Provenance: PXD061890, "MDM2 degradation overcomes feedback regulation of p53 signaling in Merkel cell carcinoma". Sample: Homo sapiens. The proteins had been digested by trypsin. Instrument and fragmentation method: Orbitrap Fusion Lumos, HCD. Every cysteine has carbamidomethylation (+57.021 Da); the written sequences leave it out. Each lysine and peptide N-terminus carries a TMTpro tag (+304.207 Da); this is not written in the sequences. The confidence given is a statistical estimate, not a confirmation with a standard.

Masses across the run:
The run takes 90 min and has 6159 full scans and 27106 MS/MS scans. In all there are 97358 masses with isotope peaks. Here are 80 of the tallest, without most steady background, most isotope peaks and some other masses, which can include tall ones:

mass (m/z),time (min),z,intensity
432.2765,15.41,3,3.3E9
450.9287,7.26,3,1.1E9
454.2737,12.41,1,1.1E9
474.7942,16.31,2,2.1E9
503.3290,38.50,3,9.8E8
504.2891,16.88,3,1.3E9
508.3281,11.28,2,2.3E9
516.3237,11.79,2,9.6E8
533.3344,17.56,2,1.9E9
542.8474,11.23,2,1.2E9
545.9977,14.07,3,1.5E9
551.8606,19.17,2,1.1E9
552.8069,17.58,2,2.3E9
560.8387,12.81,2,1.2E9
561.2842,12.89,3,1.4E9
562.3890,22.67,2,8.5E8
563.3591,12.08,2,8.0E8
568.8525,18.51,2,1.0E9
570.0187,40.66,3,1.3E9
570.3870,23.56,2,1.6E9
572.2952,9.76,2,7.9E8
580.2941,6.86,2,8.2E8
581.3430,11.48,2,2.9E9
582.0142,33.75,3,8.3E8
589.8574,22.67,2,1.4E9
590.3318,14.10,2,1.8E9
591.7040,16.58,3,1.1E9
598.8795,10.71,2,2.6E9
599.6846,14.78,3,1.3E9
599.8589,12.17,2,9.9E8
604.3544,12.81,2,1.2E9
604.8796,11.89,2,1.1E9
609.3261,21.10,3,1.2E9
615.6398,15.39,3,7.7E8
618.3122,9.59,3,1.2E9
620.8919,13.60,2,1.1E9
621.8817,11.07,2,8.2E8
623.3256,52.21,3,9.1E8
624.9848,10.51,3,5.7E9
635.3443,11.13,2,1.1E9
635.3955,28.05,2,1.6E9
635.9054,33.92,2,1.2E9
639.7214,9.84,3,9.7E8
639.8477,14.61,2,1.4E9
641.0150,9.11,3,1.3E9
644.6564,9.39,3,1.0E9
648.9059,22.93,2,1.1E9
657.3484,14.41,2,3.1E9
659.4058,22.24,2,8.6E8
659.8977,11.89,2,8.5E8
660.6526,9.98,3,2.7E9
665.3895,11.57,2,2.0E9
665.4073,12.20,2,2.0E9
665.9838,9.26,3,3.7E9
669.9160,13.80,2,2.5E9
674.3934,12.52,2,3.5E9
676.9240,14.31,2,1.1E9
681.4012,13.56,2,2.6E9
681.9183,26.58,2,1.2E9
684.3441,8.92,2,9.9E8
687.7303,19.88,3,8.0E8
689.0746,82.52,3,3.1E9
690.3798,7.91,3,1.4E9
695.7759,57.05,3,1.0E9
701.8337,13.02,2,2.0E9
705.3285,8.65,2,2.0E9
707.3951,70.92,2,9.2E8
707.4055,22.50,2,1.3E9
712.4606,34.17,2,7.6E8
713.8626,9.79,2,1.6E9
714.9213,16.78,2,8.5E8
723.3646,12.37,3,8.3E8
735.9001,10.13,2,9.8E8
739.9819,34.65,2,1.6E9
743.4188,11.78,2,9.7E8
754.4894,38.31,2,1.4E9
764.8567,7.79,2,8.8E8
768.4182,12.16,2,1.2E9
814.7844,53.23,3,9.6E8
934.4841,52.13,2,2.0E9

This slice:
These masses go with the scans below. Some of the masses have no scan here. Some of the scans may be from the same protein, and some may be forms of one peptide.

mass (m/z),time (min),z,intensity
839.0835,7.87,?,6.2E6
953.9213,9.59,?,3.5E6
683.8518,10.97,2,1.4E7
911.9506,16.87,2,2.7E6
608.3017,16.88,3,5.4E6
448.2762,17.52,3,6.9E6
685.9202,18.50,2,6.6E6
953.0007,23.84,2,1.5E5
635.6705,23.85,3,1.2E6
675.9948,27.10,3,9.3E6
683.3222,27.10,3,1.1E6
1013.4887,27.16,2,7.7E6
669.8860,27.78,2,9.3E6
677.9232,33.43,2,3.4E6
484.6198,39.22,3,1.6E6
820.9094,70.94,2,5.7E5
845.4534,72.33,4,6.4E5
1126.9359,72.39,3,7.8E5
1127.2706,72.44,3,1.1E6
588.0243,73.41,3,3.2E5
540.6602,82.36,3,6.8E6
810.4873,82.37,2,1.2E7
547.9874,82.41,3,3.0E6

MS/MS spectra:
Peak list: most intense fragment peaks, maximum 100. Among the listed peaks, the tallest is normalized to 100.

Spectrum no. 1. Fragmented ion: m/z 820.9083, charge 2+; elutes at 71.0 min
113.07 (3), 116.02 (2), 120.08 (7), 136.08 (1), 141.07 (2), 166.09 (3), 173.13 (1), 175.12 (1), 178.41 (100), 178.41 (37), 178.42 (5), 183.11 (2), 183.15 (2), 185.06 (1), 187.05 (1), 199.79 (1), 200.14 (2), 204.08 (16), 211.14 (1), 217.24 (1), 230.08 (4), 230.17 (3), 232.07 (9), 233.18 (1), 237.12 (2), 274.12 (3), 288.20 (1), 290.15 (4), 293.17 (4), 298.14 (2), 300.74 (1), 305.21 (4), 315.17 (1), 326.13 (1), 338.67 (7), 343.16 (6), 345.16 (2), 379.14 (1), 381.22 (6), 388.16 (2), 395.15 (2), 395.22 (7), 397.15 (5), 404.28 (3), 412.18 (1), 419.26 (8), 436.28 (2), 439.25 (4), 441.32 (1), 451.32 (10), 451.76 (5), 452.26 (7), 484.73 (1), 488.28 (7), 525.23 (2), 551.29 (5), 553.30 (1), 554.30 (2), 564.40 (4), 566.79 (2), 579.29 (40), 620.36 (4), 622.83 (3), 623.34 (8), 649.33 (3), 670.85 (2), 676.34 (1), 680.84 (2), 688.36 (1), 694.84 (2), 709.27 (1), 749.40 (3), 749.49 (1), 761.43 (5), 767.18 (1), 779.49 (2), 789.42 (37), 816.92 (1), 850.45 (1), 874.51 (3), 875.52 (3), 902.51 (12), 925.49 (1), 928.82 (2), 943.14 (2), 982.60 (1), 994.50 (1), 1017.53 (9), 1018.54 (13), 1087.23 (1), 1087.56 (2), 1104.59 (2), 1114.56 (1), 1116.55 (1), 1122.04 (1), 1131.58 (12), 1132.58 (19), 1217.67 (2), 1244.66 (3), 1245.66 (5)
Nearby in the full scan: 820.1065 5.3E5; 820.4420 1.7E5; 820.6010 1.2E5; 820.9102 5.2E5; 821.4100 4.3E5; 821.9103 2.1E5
Sequences that fit: {"NCPLIDNICAF": "secure"}
Source protein: Long-chain-fatty-acid--CoA ligase 4 (ACSL4, O60488)
Assigned peaks: y1 +F at 166.09 | y2 +A at 237.12 | y3 +C at 397.15 | b1 +N at 419.26 | b2 +C at 579.29 | b3 +P at 676.34 | b4 +L at 789.42 | b5 +I at 902.51 | b6 +D at 1017.53 | b7 +N at 1131.58 | b8 +I at 1244.66 | y3-H2O at 379.14 | a2 at 551.29 | a4 at 761.43 | a5 at 874.51 | internal IDN at 343.16 | internal ICA at 345.16 | internal NIC at 388.16 | internal PLID at 439.25 | internal PLIDN at 553.30 | imm. F at 120.08 | cleaved tag at 305.21

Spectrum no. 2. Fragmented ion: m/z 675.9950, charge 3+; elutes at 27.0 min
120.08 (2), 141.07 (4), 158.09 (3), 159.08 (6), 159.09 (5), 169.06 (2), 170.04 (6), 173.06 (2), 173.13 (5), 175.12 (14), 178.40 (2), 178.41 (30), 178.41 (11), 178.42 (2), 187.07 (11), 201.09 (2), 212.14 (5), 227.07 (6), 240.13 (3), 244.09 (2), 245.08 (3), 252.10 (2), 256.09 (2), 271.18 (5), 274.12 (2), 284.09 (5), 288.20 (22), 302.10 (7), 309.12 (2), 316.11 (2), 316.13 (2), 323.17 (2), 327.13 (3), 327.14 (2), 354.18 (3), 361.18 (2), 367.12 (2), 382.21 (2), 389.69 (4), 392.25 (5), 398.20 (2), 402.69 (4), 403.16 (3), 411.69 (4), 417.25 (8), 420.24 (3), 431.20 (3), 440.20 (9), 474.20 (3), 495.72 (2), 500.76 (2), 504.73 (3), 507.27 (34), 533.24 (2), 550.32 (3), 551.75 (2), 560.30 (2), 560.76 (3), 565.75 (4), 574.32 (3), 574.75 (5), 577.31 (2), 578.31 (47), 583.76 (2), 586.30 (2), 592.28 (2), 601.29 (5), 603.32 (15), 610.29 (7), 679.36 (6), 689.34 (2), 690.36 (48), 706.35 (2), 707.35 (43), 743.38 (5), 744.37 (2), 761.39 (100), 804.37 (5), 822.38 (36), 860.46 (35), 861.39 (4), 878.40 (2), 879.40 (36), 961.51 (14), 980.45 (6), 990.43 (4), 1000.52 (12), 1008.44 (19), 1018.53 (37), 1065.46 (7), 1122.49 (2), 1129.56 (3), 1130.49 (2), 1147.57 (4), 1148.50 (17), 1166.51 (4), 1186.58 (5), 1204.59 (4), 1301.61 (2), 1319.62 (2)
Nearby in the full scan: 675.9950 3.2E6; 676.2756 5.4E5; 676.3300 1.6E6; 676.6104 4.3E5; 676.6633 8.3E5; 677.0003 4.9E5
Sequences that fit: {"SDAEDGEGTVASWELR": "secure"}
Source protein: SWI/SNF-related matrix-associated actin-dependent regulator of chromatin subfamily D member 1 (SMARCD1, Q96GM5)
Assigned peaks: y1 +R at 175.12 | y2 +L at 288.20 | y3 +E at 417.25 | y4 +W at 603.32 | y5 +S at 690.36 | y6 +A at 761.39 | y7 +V at 860.46 | y8 +T at 961.51 | y9 +G at 1018.53 | y10 +E at 1147.57 | y11 +G at 1204.59 | y12 +D at 1319.62 | b1 +S at 392.25 | b2 +D at 507.27 | b3 +A at 578.31 | b4 +E at 707.35 | b5 +D at 822.38 | b6 +G at 879.40 | b7 +E at 1008.44 | b8 +G at 1065.46 | b9 +T at 1166.51 | y1-NH3 at 158.09 | y2-NH3 at 271.18 | y4-NH3 at 586.30 | y6-H2O at 743.38 | y6-NH3 at 744.37 | y9-H2O at 1000.52 | y9-H2O++ at 500.76 | y10-H2O at 1129.56 | y11-H2O at 1186.58 | y12-H2O at 1301.61 | b3-H2O at 560.30 | b4-H2O at 689.34 | b5-H2O at 804.37 | b6-H2O at 861.39 | b7-H2O at 990.43 | b9-H2O at 1148.50 | a3 at 550.32 | a4 at 679.36 | a7 at 980.45 | internal GT-H2O at 141.07 | internal GT at 159.08 | internal DG at 173.06 | internal DA at 187.07 | internal AE at 201.09 | internal ED-H2O at 227.07 | internal GEG at 244.09 | internal ED at 245.08 | internal SW at 274.12 | internal EDG-H2O at 284.09 | internal EDG at 302.10 | internal DAE at 316.11 | internal WE at 316.13 | internal SWE at 403.16 | internal ASWE at 474.20 | imm. W at 159.09

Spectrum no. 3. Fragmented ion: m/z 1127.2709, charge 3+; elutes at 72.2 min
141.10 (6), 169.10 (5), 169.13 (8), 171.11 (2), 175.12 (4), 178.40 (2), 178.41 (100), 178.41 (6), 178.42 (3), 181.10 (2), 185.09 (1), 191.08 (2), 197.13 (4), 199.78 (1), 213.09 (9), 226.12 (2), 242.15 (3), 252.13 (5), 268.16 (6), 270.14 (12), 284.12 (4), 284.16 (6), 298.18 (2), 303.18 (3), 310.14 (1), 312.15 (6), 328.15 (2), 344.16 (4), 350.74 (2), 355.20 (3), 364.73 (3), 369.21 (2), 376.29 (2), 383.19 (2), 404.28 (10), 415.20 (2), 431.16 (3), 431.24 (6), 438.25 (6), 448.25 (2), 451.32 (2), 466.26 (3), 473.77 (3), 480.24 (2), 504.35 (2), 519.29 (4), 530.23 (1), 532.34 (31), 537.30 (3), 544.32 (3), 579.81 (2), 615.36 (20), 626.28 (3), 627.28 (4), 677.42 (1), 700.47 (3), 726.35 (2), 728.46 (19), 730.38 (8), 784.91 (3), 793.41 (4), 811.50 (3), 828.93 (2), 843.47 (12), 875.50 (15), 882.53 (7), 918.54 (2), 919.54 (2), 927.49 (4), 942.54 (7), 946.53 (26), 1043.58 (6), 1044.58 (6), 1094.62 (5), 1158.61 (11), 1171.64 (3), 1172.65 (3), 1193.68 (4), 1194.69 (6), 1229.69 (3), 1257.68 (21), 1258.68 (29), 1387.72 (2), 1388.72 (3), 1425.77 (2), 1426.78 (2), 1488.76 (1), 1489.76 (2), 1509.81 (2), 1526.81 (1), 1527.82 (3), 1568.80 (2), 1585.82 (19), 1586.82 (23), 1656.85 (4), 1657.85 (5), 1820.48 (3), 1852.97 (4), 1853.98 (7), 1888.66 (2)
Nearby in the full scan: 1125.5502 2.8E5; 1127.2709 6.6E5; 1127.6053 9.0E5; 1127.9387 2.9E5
Sequences that fit: {"VQPVM[Oxidation]APDVPATPVAPTESQTVLDALQQR via the M+1 peak": "secure"}
Source protein: Coiled-coil and C2 domain-containing protein 1B (CC2D1B, Q5T0F9)
Assigned peaks: y1 +R at 175.12 | y2 +Q at 303.18 | y3 +Q at 431.24 | y4 +L at 544.32 | y5 +A at 615.36 | y6 +D at 730.38 | y7 +L at 843.47 | y8 +V at 942.54 | y10 +QT at 1171.64 | y11 +S at 1258.68 | y12 +E at 1387.72 | y13 +T at 1488.76 | y14 +P at 1585.82 | y14++ at 793.41 | y15 +A at 1656.85 | y15++ at 828.93 | y17 +PV at 1852.97 | b1 +V at 404.28 | b2 +Q at 532.34 | b4 +PV at 728.46 | b5 +M[Oxidation] at 875.50 | b6 +A at 946.53 | b7 +P at 1043.58 | b8 +D at 1158.61 | b9 +V at 1257.68 | b11 +PA at 1425.77 | b12 +T at 1526.81 | y14-NH3 at 1568.80 | b5-CH4SO at 811.50 | b6-CH4SO at 882.53 | b8-CH4SO at 1094.62 | b9-CH4SO at 1193.68 | a1 at 376.29 | a2 at 504.35 | a4 at 700.47 | a6 at 918.54 | a9 at 1229.69 | internal AP-CO at 141.10 | internal AP at 169.10 | internal PV-CO at 169.13 | internal VA at 171.11 | internal PD-CO at 185.09 | internal PV at 197.13 | internal PD at 213.09 | internal QP at 226.12 | internal LQ at 242.15 | internal PAT-H2O at 252.13 | internal VPA at 268.16 | internal PAT at 270.14 | internal APD at 284.12 | internal TPV at 298.18 | internal PTE-H2O at 310.14 | internal PDV at 312.15 | internal PTE at 328.15 | internal PVM[Oxidation] at 344.16 | internal VPAT at 369.21 | internal APDV at 383.19 | internal PVM[Oxidation]A at 415.20 | internal M[Oxidation]APD at 431.16 | internal PATPV at 466.26 | internal PDVPA at 480.24 | internal PATPVA at 537.30 | internal PVM[Oxidation]APD at 627.28 | a6 iso1 at 919.54 | b7 iso1 at 1044.58 | y10 iso1 at 1172.65 | b9-CH4SO iso1 at 1194.69 | y12 iso1 at 1388.72 | b11 iso1 at 1426.78 | y13 iso1 at 1489.76 | b12 iso1 at 1527.82 | y14 iso1 at 1586.82 | y15 iso1 at 1657.85 | y17 iso1 at 1853.98

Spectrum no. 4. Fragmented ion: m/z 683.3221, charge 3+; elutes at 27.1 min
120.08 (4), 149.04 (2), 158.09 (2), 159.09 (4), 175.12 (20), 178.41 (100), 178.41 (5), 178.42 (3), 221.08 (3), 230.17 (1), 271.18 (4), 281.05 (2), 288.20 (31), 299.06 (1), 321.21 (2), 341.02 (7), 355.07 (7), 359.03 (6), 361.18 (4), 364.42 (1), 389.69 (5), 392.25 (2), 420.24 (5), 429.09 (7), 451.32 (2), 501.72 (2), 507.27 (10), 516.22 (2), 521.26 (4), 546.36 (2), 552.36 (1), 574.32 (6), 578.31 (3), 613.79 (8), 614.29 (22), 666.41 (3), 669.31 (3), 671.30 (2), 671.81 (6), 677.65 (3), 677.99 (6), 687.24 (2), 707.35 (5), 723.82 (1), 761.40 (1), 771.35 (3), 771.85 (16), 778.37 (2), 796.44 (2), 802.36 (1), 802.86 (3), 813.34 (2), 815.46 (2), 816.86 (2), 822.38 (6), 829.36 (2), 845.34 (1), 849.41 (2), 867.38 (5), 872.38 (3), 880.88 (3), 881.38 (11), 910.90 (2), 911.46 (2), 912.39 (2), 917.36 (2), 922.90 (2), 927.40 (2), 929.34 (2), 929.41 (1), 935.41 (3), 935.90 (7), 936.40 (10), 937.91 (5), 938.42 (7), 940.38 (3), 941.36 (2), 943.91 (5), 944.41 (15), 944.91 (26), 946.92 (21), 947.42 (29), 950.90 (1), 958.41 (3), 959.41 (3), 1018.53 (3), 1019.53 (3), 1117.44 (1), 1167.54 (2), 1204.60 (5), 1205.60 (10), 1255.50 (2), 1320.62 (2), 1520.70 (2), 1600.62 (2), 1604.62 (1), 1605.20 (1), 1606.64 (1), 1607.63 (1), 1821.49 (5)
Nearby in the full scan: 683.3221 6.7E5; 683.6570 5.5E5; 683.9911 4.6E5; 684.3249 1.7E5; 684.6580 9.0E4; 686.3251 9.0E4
Compared with scan 2, the neutral mass is about 21.98 Da heavier. The peaks in common include scan 2's b2, b3, b4, b5, y1, y2, y6 and y9.
Sequences that fit: {"SDAEDGEGTVASWELR + a sodium ion in place of a proton (+21.982 Da) (site open)": "probable"}
Source protein: SWI/SNF-related matrix-associated actin-dependent regulator of chromatin subfamily D member 1 (SMARCD1, Q96GM5)
Assigned peaks: y1 +R at 175.12 | y2 +L at 288.20 | y6 at 761.40 | y9 +GTV at 1018.53 | y11++ +GE[Cation:Na] at 613.79 | y12++ +D at 671.30 | y14++ +AE at 771.35 | b1 +S at 392.25 | b2 +D at 507.27 | b3 +A at 578.31 | b4 +E at 707.35 | b5 +D at 822.38 | y1-NH3 at 158.09 | y2-NH3 at 271.18 | precursor-NH3+++ at 677.65 | imm. W at 159.09 | precursor-NH3+++ iso1 at 677.99 | y9 iso1 at 1019.53

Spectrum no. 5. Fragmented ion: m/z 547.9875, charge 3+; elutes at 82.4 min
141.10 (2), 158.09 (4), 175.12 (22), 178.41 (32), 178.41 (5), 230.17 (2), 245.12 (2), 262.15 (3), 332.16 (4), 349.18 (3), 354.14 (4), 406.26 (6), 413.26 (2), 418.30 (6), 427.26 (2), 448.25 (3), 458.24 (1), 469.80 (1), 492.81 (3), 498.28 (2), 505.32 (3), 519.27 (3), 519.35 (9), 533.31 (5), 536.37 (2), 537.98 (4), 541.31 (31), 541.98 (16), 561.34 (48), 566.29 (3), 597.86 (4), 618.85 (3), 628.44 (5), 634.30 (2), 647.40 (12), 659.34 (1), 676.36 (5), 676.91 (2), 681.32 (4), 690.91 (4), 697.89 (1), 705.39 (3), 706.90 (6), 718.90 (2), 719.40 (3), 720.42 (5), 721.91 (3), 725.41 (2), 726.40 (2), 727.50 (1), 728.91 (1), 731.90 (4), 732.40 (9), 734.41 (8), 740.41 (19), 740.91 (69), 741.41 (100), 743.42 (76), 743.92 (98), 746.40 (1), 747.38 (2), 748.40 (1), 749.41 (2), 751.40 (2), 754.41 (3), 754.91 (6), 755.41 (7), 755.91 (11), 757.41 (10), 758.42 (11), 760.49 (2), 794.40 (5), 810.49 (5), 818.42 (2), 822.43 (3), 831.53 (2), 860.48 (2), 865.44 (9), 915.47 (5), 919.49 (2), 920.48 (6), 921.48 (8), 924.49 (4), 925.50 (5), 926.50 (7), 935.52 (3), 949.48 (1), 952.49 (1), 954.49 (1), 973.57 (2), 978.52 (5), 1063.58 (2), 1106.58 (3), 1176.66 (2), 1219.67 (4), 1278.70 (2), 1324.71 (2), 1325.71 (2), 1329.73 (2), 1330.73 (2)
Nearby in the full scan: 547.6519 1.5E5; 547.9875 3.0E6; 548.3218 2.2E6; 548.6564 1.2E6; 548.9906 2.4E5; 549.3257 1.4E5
Sequences that fit: {"TLQLALDLVSSR and a sodium ion in place of a proton (+21.982 Da), position not fixed by the fragments": "probable"}
Source protein: Coatomer subunit beta (COPB1, P53618)
Assigned peaks: y1 +R at 175.12 | y2 +S at 262.15 | y3 +S at 349.18 | y4 +V at 448.25 | y5 +L at 561.34 | y9++ at 498.28 | y11++ +LQ at 618.85 | b1 +T at 406.26 | b2 +L at 519.35 | b3 +Q at 647.40 | b4 +L at 760.49 | b5 +A at 831.53 | y1-NH3 at 158.09 | y2-NH3 at 245.12 | y3-NH3 at 332.16 | y6-NH3 at 681.32 | y7-NH3 at 794.40 | y8-NH3 at 865.44 | y9-NH3 at 978.52 | y10-NH3 at 1106.58 | y11-NH3 at 1219.67 | precursor-H2O+++ at 541.98

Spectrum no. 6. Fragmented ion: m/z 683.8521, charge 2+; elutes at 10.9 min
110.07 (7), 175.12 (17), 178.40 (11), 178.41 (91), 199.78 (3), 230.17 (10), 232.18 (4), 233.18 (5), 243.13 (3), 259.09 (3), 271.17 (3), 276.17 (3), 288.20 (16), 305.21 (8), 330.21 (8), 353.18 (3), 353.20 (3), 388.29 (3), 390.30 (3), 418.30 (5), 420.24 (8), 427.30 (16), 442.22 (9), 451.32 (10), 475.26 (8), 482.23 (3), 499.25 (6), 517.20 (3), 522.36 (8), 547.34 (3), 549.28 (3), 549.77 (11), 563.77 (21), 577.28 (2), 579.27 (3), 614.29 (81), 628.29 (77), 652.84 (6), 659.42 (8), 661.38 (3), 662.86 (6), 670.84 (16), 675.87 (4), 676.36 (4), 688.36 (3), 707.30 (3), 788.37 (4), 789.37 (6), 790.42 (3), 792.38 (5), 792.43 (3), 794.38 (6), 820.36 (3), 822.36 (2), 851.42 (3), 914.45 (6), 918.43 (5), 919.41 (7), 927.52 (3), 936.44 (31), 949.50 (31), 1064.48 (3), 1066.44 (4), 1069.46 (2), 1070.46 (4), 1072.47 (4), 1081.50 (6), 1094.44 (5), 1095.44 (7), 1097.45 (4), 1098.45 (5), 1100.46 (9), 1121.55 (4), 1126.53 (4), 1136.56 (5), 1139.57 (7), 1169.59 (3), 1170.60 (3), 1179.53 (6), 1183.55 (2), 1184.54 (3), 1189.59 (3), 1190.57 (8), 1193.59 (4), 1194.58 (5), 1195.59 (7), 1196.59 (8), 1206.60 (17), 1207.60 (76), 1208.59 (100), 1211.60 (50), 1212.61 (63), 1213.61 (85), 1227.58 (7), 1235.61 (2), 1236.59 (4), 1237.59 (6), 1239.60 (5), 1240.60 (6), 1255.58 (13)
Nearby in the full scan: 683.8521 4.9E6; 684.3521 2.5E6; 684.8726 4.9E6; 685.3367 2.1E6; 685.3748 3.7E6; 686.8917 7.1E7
Sequences that fit: {"LENECEIR": "probable"}
Source protein: Coiled-coil and C2 domain-containing protein 1B (CC2D1B, Q5T0F9)
Assigned peaks: y1 +R at 175.12 | y2 +I at 288.20 | y4 +CE at 577.28 | y6 +NE at 820.36 | b1 +L at 418.30 | b2 +E at 547.34 | b3 +N at 661.38 | b4 +E at 790.42 | y2-NH3 at 271.17 | a1 at 390.30 | cleaved tag at 305.21

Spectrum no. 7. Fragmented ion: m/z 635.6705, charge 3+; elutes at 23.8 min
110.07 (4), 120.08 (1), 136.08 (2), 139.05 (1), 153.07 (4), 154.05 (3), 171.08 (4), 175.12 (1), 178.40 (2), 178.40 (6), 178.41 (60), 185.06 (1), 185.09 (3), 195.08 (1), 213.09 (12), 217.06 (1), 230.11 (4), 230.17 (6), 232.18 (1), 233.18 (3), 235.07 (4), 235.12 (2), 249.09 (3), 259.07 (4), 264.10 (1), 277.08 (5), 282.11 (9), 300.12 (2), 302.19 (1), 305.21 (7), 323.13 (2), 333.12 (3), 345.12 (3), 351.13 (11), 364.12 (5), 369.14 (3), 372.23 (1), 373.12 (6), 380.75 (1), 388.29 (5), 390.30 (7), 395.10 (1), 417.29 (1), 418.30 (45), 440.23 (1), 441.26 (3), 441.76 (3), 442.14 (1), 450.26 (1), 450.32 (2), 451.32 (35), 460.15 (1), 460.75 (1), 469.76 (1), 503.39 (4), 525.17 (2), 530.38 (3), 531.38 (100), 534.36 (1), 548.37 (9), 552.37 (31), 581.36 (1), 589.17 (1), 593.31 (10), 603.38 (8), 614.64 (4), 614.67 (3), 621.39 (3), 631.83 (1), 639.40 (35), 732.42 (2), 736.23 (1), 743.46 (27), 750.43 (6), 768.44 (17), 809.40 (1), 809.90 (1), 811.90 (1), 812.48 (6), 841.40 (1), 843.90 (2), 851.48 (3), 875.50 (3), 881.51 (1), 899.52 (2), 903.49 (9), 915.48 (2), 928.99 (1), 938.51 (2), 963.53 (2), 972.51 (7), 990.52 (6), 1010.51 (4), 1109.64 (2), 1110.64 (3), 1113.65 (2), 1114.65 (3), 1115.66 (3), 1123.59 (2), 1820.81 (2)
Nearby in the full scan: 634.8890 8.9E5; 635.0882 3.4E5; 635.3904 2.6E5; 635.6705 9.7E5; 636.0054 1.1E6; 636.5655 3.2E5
Sequences that fit: {"IIPDCSM[Oxidation]ESTK": "secure"}
Source protein: Upstream stimulatory factor 1 (USF1, P22415)
Assigned peaks: y1 +K at 451.32 | y2 +T at 552.37 | y3 +S at 639.40 | y4 +E at 768.44 | y5 +M[Oxidation] at 915.48 | b1 +I at 418.30 | b2 +I at 531.38 | b4 +PD at 743.46 | b5 +C at 903.49 | b6 +S at 990.52 | y2-H2O at 534.36 | y3-H2O at 621.39 | y4-H2O at 750.43 | y5-CH4SO at 851.48 | y6-CH4SO at 938.51 | b6-H2O at 972.51 | a1 at 390.30 | a2 at 503.39 | a5 at 875.50 | internal PD-CO at 185.09 | internal PD at 213.09 | internal SM[Oxidation]-H2O at 217.06 | internal SM[Oxidation] at 235.07 | internal M[Oxidation]E-CO at 249.09 | internal M[Oxidation]E-H2O at 259.07 | internal M[Oxidation]E at 277.08 | internal SM[Oxidation]E at 364.12 | internal PDC at 373.12 | internal CSM[Oxidation] at 395.10 | internal PDCS at 460.15 | internal PDCSM[Oxidation]E at 736.23 | cleaved tag at 305.21

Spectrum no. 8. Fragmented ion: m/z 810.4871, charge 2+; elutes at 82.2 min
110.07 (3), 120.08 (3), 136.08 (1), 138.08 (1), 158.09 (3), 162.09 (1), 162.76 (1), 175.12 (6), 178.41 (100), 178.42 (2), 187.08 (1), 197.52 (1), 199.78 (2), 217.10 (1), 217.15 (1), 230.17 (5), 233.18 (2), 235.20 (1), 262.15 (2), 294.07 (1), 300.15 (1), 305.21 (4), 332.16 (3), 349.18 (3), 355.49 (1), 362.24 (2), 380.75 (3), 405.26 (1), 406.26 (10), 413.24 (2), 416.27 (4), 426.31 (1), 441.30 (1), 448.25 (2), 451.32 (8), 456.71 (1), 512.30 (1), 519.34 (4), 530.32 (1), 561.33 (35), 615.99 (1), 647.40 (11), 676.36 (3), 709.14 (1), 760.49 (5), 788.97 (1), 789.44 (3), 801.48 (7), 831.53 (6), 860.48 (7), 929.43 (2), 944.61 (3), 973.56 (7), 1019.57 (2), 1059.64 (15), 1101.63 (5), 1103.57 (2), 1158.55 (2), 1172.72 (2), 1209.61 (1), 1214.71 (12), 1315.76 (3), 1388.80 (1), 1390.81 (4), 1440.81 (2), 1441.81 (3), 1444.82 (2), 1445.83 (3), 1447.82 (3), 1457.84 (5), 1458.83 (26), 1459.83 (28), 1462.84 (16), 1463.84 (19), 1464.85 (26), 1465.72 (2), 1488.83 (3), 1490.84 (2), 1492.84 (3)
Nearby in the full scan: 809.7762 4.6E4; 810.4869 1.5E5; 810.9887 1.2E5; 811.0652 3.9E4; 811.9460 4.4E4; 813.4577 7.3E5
Against scan 5, this peptide measures about 21.98 Da lighter. Shared peaks include scan 5's b3, b4, b5, y1, y2, y3, y4 and y5.
Sequences that fit: {"TLQLALDLVSSR": "secure"}
Source protein: Coatomer subunit beta (COPB1, P53618)
Assigned peaks: y1 +R at 175.12 | y2 +S at 262.15 | y3 +S at 349.18 | y4 +V at 448.25 | y5 +L at 561.33 | y6 +D at 676.36 | y7 +L at 789.44 | y8 +A at 860.48 | y9 +L at 973.56 | y10 +Q at 1101.63 | y11 +L at 1214.71 | b1 +T at 406.26 | b2 +L at 519.34 | b3 +Q at 647.40 | b4 +L at 760.49 | b5 +A at 831.53 | b6 +L at 944.61 | b7 +D at 1059.64 | b8 +L at 1172.72 | y1-NH3 at 158.09 | y3-NH3 at 332.16 | precursor-H2O++ at 801.48 | internal ALD at 300.15 | internal LALD at 413.24 | cleaved tag at 305.21

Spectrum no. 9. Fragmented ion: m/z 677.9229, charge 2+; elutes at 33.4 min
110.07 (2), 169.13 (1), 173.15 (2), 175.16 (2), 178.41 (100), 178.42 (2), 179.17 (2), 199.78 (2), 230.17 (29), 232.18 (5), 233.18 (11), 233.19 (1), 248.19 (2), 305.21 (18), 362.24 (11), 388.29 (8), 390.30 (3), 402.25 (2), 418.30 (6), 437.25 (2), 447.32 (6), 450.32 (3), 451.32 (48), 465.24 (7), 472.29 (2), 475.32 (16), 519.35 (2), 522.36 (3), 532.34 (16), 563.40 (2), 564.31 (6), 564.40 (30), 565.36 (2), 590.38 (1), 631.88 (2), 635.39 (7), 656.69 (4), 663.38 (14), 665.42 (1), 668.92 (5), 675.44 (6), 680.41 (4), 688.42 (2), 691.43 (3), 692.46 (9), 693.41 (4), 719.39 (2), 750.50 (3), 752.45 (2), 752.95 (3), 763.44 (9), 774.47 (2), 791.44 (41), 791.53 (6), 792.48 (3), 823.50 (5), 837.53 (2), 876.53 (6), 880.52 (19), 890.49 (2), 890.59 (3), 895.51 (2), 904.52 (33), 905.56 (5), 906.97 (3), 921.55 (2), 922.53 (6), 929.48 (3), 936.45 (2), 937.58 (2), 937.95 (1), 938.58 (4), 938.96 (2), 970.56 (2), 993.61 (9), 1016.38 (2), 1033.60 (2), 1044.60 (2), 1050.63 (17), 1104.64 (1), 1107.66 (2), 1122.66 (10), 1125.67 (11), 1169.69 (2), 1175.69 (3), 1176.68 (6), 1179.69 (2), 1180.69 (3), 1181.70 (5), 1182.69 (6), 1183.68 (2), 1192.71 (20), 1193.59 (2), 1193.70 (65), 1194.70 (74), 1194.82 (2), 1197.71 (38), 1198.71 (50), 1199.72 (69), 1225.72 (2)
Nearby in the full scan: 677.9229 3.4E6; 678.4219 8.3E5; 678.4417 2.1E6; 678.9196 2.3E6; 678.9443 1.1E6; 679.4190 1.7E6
Sequences that fit: {"GLGMQLK": "secure"}
Source protein: Cell death regulator Aven (AVEN, Q9NQS1)
Assigned peaks: y1 +K at 451.32 | y2 +L at 564.40 | y3 +Q at 692.46 | y4 +M at 823.50 | y5 +G at 880.52 | y6 +L at 993.61 | b1 +G at 362.24 | b2 +L at 475.32 | b3 +G at 532.34 | b4 +M at 663.38 | b5 +Q at 791.44 | b6 +L at 904.52 | y3-NH3 at 675.44 | a2 at 447.32 | a4 at 635.39 | a5 at 763.44 | a6 at 876.53 | precursor-H2O++ at 668.92 | cleaved tag at 305.21

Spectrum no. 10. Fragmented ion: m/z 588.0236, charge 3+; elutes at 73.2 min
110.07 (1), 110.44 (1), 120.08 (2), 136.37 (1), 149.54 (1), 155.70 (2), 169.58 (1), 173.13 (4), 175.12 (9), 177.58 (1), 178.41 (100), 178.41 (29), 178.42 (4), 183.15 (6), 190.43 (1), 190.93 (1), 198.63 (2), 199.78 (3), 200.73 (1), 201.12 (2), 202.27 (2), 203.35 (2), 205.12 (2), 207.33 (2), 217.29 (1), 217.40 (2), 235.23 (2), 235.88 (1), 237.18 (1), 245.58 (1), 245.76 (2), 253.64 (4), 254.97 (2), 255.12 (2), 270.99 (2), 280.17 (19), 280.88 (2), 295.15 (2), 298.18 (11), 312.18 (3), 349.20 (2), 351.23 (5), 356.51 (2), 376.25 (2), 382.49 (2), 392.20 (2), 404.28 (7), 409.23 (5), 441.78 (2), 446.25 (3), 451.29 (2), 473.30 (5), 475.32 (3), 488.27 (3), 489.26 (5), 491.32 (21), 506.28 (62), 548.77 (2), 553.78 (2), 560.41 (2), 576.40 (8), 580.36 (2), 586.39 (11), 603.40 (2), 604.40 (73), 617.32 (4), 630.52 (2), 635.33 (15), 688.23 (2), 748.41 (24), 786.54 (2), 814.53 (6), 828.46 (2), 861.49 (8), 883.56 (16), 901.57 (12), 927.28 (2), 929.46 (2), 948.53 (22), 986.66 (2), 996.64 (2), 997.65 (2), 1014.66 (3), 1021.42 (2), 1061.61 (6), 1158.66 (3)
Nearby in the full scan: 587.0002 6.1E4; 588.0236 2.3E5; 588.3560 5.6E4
Sequences that fit: {"VSIPLSILEPPHR": "secure"}
Source protein: Migration and invasion-inhibitory protein (MIIP, Q5JXC2)
Assigned peaks: y1 +R at 175.12 | y2 +H at 312.18 | y3 +P at 409.23 | y3++ at 205.12 | y4 +P at 506.28 | y4++ at 253.64 | y5 +E at 635.33 | y6 +L at 748.41 | y7 +I at 861.49 | y8 +S at 948.53 | y9 +L at 1061.61 | y10 +P at 1158.66 | b1 +V at 404.28 | b2 +S at 491.32 | b3 +I at 604.40 | b5 +PL at 814.53 | b6 +S at 901.57 | b7 +I at 1014.66 | y2-NH3 at 295.15 | y3-NH3 at 392.20 | y4-H2O at 488.27 | y4-NH3 at 489.26 | y5-H2O at 617.32 | b2-H2O at 473.30 | b3-H2O at 586.39 | b6-H2O at 883.56 | b7-H2O at 996.64 | a3 at 576.40 | a5 at 786.54 | a7 at 986.66 | internal SI-CO at 173.13 | internal SI at 201.12 | internal SIP-H2O at 280.17 | internal SIP at 298.18 | imm. H at 110.07 | b7-H2O iso1 at 997.65

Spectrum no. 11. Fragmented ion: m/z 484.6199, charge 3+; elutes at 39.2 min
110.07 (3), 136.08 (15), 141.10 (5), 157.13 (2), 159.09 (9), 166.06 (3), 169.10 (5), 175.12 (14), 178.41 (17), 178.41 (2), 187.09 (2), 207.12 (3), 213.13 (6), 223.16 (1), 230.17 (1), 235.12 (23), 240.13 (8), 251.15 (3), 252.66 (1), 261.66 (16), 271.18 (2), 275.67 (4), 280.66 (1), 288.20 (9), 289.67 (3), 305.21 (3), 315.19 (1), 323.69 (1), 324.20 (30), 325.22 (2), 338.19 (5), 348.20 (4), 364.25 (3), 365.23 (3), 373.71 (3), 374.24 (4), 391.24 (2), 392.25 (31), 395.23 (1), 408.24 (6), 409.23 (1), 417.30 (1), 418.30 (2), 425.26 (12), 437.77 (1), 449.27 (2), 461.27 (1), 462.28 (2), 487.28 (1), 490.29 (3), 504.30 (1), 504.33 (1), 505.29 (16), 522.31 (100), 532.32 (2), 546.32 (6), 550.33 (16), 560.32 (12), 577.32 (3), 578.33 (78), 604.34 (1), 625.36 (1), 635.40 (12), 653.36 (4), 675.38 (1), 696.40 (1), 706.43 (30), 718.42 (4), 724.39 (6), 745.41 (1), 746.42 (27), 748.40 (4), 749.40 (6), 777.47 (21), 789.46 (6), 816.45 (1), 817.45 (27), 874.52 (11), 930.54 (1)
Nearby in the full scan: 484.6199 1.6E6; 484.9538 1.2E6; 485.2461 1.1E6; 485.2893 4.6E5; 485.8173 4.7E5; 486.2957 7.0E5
Sequences that fit: {"SWPAAIPHLR": "secure"}
Source protein: Metal-response element-binding transcription factor 2 (MTF2, Q9Y483)
Assigned peaks: y1 +R at 175.12 | y2 +L at 288.20 | y3 +H at 425.26 | y3++ at 213.13 | y4 +P at 522.31 | y4++ at 261.66 | y5 +I at 635.40 | y6 +A at 706.43 | y7 +A at 777.47 | y8 +P at 874.52 | y8++ at 437.77 | b1 +S at 392.25 | b2 +W at 578.33 | b3 +P at 675.38 | b4 +A at 746.42 | b5 +A at 817.45 | b6 +I at 930.54 | y2-NH3 at 271.18 | y3-NH3 at 408.24 | y4-H2O at 504.30 | y4-NH3 at 505.29 | b2-H2O at 560.32 | a1 at 364.25 | a2 at 550.33 | a4 at 718.42 | a5 at 789.46 | internal PA-CO at 141.10 | internal PA at 169.10 | internal PH-CO at 207.12 | internal HL-CO at 223.16 | internal PH at 235.12 | internal PAA at 240.13 | internal HL at 251.15 | internal IPH at 348.20 | imm. H at 110.07 | imm. W at 159.09 | cleaved tag at 305.21

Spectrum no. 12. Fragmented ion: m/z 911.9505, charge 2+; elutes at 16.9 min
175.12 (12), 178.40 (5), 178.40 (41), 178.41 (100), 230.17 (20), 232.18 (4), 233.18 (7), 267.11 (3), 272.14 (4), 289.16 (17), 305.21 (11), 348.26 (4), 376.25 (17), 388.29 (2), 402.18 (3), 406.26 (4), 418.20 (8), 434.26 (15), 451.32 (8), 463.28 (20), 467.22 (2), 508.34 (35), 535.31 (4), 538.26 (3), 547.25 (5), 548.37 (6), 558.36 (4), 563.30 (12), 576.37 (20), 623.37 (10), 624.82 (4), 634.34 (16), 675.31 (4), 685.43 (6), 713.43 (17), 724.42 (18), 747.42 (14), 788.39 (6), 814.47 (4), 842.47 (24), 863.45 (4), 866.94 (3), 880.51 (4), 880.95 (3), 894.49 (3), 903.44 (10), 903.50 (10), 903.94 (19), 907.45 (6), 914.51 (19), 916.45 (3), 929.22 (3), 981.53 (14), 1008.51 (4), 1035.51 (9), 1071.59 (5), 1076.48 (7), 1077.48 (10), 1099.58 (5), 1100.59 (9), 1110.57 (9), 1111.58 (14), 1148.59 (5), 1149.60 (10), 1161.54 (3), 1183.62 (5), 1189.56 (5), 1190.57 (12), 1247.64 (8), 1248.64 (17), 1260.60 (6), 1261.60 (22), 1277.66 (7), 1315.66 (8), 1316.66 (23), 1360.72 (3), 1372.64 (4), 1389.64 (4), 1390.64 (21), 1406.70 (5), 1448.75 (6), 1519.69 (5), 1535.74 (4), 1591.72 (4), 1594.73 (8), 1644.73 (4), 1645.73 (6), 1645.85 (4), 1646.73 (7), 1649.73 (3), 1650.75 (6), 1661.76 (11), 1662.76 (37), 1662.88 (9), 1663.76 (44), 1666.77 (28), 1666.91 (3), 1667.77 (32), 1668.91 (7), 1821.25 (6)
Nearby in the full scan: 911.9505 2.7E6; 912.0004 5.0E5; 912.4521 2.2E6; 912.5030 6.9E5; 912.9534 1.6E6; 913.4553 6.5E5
Sequences that fit: {"EEALCQLQEENR": "secure"}
Source protein: Serine/threonine-protein kinase MRCK gamma (CDC42BPG, Q6DT37)
Assigned peaks: y1 +R at 175.12 | y2 +N at 289.16 | y3 +E at 418.20 | y4 +E at 547.25 | y5 +Q at 675.31 | y6 +L at 788.39 | y7 +Q at 916.45 | y8 +C at 1076.48 | y9 +L at 1189.56 | y10 +A at 1260.60 | y11 +E at 1389.64 | b1 +E at 434.26 | b2 +E at 563.30 | b3 +A at 634.34 | b4 +L at 747.42 | b5 +C at 907.45 | b6 +Q at 1035.51 | b7 +L at 1148.59 | y2-NH3 at 272.14 | a1 at 406.26 | a2 at 535.31 | precursor-NH3++ at 903.44 | cleaved tag at 305.21 | precursor-NH3++ iso1 at 903.94

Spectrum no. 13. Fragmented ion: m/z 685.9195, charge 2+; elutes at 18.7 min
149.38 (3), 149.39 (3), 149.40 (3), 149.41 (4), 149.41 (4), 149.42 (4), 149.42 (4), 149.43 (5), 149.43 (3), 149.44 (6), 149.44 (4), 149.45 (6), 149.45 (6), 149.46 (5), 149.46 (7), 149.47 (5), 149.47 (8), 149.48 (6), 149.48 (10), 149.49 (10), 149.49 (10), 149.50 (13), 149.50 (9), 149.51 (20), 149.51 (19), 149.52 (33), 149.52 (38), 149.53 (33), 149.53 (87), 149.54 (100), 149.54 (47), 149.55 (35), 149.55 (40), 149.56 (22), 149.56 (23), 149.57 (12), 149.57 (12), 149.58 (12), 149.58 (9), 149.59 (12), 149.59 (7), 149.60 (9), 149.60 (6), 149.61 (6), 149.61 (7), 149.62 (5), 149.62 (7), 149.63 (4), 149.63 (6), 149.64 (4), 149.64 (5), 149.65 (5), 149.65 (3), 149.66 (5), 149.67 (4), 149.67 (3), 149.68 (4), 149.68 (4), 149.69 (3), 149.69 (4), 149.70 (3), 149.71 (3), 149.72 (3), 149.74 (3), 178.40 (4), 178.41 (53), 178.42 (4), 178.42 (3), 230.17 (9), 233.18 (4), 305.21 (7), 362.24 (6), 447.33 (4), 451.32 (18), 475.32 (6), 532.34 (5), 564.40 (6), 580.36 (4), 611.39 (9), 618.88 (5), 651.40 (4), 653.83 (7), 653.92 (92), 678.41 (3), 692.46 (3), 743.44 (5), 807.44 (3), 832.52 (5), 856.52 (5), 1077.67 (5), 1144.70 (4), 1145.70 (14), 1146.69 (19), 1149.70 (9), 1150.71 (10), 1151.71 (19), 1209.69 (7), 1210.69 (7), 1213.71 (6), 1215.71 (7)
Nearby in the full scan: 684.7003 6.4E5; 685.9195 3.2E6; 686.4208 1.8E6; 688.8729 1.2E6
Relative to scan 9, the neutral mass is about 15.99 Da heavier. Recurring here: scan 9's b1, b2, b3, y1, y2 and y3. Shifted by that mass: that scan's b5 to 807.44.
Sequences that fit: {"GLGM[Oxidation]QLK": "probable"}
Source protein: Cell death regulator Aven (AVEN, Q9NQS1)
Assigned peaks: y1 +K at 451.32 | y2 +L at 564.40 | y3 +Q at 692.46 | b1 +G at 362.24 | b2 +L at 475.32 | b3 +G at 532.34 | b5 +M[Oxidation]Q at 807.44 | y5-CH4SO at 832.52 | b5-CH4SO at 743.44 | b6-CH4SO at 856.52 | a2 at 447.33 | precursor-CH4SO++ at 653.92 | cleaved tag at 305.21

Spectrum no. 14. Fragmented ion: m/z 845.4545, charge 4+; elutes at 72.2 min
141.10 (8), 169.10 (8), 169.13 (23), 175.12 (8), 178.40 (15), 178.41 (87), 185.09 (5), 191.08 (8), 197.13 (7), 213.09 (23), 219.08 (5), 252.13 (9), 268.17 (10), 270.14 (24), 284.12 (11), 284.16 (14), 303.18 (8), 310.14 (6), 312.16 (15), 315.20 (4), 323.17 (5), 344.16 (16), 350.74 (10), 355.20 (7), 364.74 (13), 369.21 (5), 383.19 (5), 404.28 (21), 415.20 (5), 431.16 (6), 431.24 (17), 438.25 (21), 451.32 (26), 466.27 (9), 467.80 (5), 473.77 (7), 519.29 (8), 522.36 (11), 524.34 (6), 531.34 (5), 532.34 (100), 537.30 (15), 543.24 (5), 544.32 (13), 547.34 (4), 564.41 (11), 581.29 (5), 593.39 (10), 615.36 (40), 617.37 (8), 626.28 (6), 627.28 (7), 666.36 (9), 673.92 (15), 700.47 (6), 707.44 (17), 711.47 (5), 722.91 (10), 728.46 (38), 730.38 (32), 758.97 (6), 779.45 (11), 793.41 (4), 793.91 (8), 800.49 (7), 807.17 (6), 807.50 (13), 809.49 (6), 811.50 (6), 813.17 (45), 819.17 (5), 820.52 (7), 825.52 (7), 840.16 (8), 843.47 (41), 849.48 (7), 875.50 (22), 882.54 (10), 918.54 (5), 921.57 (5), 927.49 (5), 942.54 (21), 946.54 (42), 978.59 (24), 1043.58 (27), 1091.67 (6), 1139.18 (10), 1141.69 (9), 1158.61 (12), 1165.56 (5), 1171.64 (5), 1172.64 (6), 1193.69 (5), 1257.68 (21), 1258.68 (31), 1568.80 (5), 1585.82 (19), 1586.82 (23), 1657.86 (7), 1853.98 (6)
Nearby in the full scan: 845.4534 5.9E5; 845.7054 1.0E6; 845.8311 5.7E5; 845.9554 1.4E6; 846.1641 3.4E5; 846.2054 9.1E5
Sequences that fit: {"VQPVM[Oxidation]APDVPATPVAPTESQTVLDALQQR": "secure"}
Source protein: Coiled-coil and C2 domain-containing protein 1B (CC2D1B, Q5T0F9)
Assigned peaks: y1 +R at 175.12 | y2 +Q at 303.18 | y3 +Q at 431.24 | y4 +L at 544.32 | y5 +A at 615.36 | y6 +D at 730.38 | y7 +L at 843.47 | y8 +V at 942.54 | y10 +QT at 1171.64 | y11 +S at 1258.68 | y14 +PTE at 1585.82 | y14++ at 793.41 | b1 +V at 404.28 | b2 +Q at 532.34 | b4 +PV at 728.46 | b5 +M[Oxidation] at 875.50 | b6 +A at 946.54 | b7 +P at 1043.58 | b8 +D at 1158.61 | b9 +V at 1257.68 | y14-NH3 at 1568.80 | b5-CH4SO at 811.50 | b6-CH4SO at 882.54 | b9-CH4SO at 1193.69 | a4 at 700.47 | a6 at 918.54 | internal PAT-H2O at 252.13 | internal VPA at 268.17 | internal PAT at 270.14 | internal APD at 284.12 | internal PDV at 312.16 | internal PVM[Oxidation] at 344.16 | internal VPAT at 369.21 | internal APDV at 383.19 | internal PVM[Oxidation]A at 415.20 | internal M[Oxidation]APD at 431.16 | internal PATPV at 466.27 | internal PATPVA at 537.30 | internal PTESQ at 543.24 | internal PDVPAT at 581.29 | internal PVM[Oxidation]APD at 627.28 | y14++ iso1 at 793.91 | y10 iso1 at 1172.64 | y14 iso1 at 1586.82

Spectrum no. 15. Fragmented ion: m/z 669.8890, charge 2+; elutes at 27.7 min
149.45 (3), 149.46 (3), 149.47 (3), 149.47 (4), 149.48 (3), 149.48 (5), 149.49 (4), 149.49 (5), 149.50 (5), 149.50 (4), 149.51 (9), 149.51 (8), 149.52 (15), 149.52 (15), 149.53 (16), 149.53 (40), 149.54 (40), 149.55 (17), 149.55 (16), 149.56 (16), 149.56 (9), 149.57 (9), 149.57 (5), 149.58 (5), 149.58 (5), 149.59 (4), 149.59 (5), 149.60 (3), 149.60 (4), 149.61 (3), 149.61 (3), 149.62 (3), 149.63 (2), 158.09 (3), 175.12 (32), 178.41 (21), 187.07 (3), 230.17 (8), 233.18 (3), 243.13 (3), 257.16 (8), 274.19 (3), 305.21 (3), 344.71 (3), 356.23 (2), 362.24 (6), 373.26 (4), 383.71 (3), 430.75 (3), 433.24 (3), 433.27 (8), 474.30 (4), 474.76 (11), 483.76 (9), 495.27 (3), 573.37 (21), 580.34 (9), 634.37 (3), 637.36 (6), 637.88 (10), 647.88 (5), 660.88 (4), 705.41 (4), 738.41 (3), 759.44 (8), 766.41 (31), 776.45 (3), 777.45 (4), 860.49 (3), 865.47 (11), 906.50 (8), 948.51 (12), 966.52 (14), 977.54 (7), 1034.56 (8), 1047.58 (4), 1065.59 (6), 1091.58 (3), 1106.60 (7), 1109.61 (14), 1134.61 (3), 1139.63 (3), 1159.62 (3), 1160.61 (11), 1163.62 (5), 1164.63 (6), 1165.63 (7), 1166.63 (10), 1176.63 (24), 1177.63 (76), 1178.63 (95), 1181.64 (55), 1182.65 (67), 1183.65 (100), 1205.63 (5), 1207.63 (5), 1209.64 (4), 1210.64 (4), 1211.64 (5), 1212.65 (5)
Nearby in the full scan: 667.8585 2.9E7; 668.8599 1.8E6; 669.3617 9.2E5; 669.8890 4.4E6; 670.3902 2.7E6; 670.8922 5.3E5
Sequences that fit: {"GAFGEVTVVR": "secure"}
Source protein: Serine/threonine-protein kinase MRCK gamma (CDC42BPG, Q6DT37)
Assigned peaks: y1 +R at 175.12 | y2 +V at 274.19 | y3 +V at 373.26 | y4 +T at 474.30 | y5 +V at 573.37 | y7 +GE at 759.44 | y8 +F at 906.50 | y9 +A at 977.54 | b1 +G at 362.24 | b2 +A at 433.27 | b3 +F at 580.34 | b4 +G at 637.36 | b5 +E at 766.41 | b6 +V at 865.47 | b7 +T at 966.52 | b8 +V at 1065.59 | y1-NH3 at 158.09 | y2-NH3 at 257.16 | y3-NH3 at 356.23 | b7-H2O at 948.51 | b8-H2O at 1047.58 | a5 at 738.41 | precursor-H2O++ at 660.88 | cleaved tag at 305.21

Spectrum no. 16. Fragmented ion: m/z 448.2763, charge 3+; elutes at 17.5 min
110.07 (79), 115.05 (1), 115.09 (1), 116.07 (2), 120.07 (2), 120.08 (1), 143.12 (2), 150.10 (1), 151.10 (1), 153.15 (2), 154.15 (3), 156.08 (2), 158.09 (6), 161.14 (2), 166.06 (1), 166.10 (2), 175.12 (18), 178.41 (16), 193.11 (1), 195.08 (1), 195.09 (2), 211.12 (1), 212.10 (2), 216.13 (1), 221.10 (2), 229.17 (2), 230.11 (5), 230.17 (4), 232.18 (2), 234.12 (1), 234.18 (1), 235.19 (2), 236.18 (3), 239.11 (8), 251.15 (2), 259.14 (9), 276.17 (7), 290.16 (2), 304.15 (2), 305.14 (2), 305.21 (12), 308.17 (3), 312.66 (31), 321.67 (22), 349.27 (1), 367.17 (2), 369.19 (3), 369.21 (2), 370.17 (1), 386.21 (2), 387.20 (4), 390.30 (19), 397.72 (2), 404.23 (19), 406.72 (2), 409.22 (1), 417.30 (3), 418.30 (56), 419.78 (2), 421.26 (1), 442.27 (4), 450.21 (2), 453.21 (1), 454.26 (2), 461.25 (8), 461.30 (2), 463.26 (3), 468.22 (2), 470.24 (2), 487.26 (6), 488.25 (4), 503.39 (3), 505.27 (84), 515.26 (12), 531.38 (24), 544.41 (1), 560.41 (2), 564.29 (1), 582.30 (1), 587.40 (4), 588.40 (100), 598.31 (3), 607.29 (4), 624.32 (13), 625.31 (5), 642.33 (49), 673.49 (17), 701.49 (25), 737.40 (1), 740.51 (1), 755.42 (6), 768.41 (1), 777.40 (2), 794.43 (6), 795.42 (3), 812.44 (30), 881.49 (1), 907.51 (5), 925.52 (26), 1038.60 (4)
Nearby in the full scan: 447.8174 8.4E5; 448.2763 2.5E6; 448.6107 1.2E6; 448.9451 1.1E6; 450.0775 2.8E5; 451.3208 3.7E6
Sequences that fit: {"LLGIHTQTR": "secure"}
Source protein: SWI/SNF-related matrix-associated actin-dependent regulator of chromatin subfamily D member 1 (SMARCD1, Q96GM5)
Assigned peaks: y1 +R at 175.12 | y2 +T at 276.17 | y3 +Q at 404.23 | y4 +T at 505.27 | y5 +H at 642.33 | y5++ at 321.67 | y6 +I at 755.42 | y7 +G at 812.44 | y7++ at 406.72 | y8 +L at 925.52 | y8++ at 463.26 | b1 +L at 418.30 | b2 +L at 531.38 | b3 +G at 588.40 | b4 +I at 701.49 | b5++ +H at 419.78 | y1-NH3 at 158.09 | y2-NH3 at 259.14 | y3-H2O at 386.21 | y3-NH3 at 387.20 | y4-H2O at 487.26 | y4-NH3 at 488.25 | y5-H2O at 624.32 | y5-NH3 at 625.31 | y5-H2O++ at 312.66 | y6-H2O at 737.40 | y6-H2O++ at 369.21 | y7-H2O at 794.43 | y7-NH3 at 795.42 | y7-H2O++ at 397.72 | y8-H2O at 907.51 | y8-H2O++ at 454.26 | b6-H2O++ at 461.30 | a1 at 390.30 | a2 at 503.39 | a3 at 560.41 | a4 at 673.49 | precursor-H2O+++ at 442.27 | internal HT-CO at 211.12 | internal TQ-H2O at 212.10 | internal HT-H2O at 221.10 | internal TQ at 230.11 | internal HT at 239.11 | internal IH at 251.15 | internal GIH at 308.17 | internal HTQ at 367.17 | internal GIHT at 409.22 | internal LGIH at 421.26 | internal HTQT at 468.22 | imm. H at 110.07 | cleaved tag at 305.21

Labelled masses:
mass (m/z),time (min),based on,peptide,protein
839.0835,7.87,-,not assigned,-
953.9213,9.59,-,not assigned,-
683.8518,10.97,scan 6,LENECEIR,CC2D1B
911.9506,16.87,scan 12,EEALCQLQEENR,CDC42BPG
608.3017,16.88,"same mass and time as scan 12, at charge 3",EEALCQLQEENR,CDC42BPG
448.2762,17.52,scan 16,LLGIHTQTR,SMARCD1
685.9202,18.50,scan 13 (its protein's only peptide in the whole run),GLGM[Oxidation]QLK,AVEN (rests on one peptide)
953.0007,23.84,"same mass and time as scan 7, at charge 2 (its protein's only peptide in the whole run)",IIPDCSM[Oxidation]ESTK,USF1 (rests on one peptide)
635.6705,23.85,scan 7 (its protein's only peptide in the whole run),IIPDCSM[Oxidation]ESTK,USF1 (rests on one peptide)
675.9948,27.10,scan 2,SDAEDGEGTVASWELR,SMARCD1
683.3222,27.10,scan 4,"SDAEDGEGTVASWELR and a sodium ion in place of a proton (+21.982 Da), position not fixed by the fragments",SMARCD1
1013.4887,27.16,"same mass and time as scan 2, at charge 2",SDAEDGEGTVASWELR,SMARCD1
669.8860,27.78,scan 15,GAFGEVTVVR,CDC42BPG
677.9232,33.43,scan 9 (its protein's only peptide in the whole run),GLGMQLK,AVEN (rests on one peptide)
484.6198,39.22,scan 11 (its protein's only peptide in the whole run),SWPAAIPHLR,MTF2 (rests on one peptide)
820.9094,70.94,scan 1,NCPLIDNICAF,ACSL4
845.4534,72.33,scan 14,VQPVM[Oxidation]APDVPATPVAPTESQTVLDALQQR,CC2D1B
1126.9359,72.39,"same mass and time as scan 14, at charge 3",VQPVM[Oxidation]APDVPATPVAPTESQTVLDALQQR,CC2D1B
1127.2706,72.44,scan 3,VQPVM[Oxidation]APDVPATPVAPTESQTVLDALQQR via the M+1 peak,CC2D1B
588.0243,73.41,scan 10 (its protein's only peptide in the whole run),VSIPLSILEPPHR,MIIP (rests on one peptide)
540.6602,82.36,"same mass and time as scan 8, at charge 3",TLQLALDLVSSR,COPB1
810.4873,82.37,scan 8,TLQLALDLVSSR,COPB1
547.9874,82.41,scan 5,"TLQLALDLVSSR and a sodium ion in place of a proton (+21.982 Da), position not fixed by the fragments",COPB1

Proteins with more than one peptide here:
- Scans 2, 4 and 16: 2 peptides of SWI/SNF-related matrix-associated actin-dependent regulator of chromatin subfamily D member 1 (SMARCD1, Q96GM5). These scans cover residues 195-210 and 304-312 of its 515 residues.
- Scans 3, 6 and 14: 2 peptides of Coiled-coil and C2 domain-containing protein 1B (CC2D1B, Q5T0F9). These scans cover residues 363-391 and 805-812 of its 858 residues.
- Scans 12 and 15: 2 peptides of Serine/threonine-protein kinase MRCK gamma (CDC42BPG, Q6DT37). These scans cover residues 80-89 and 632-643 of its 1551 residues.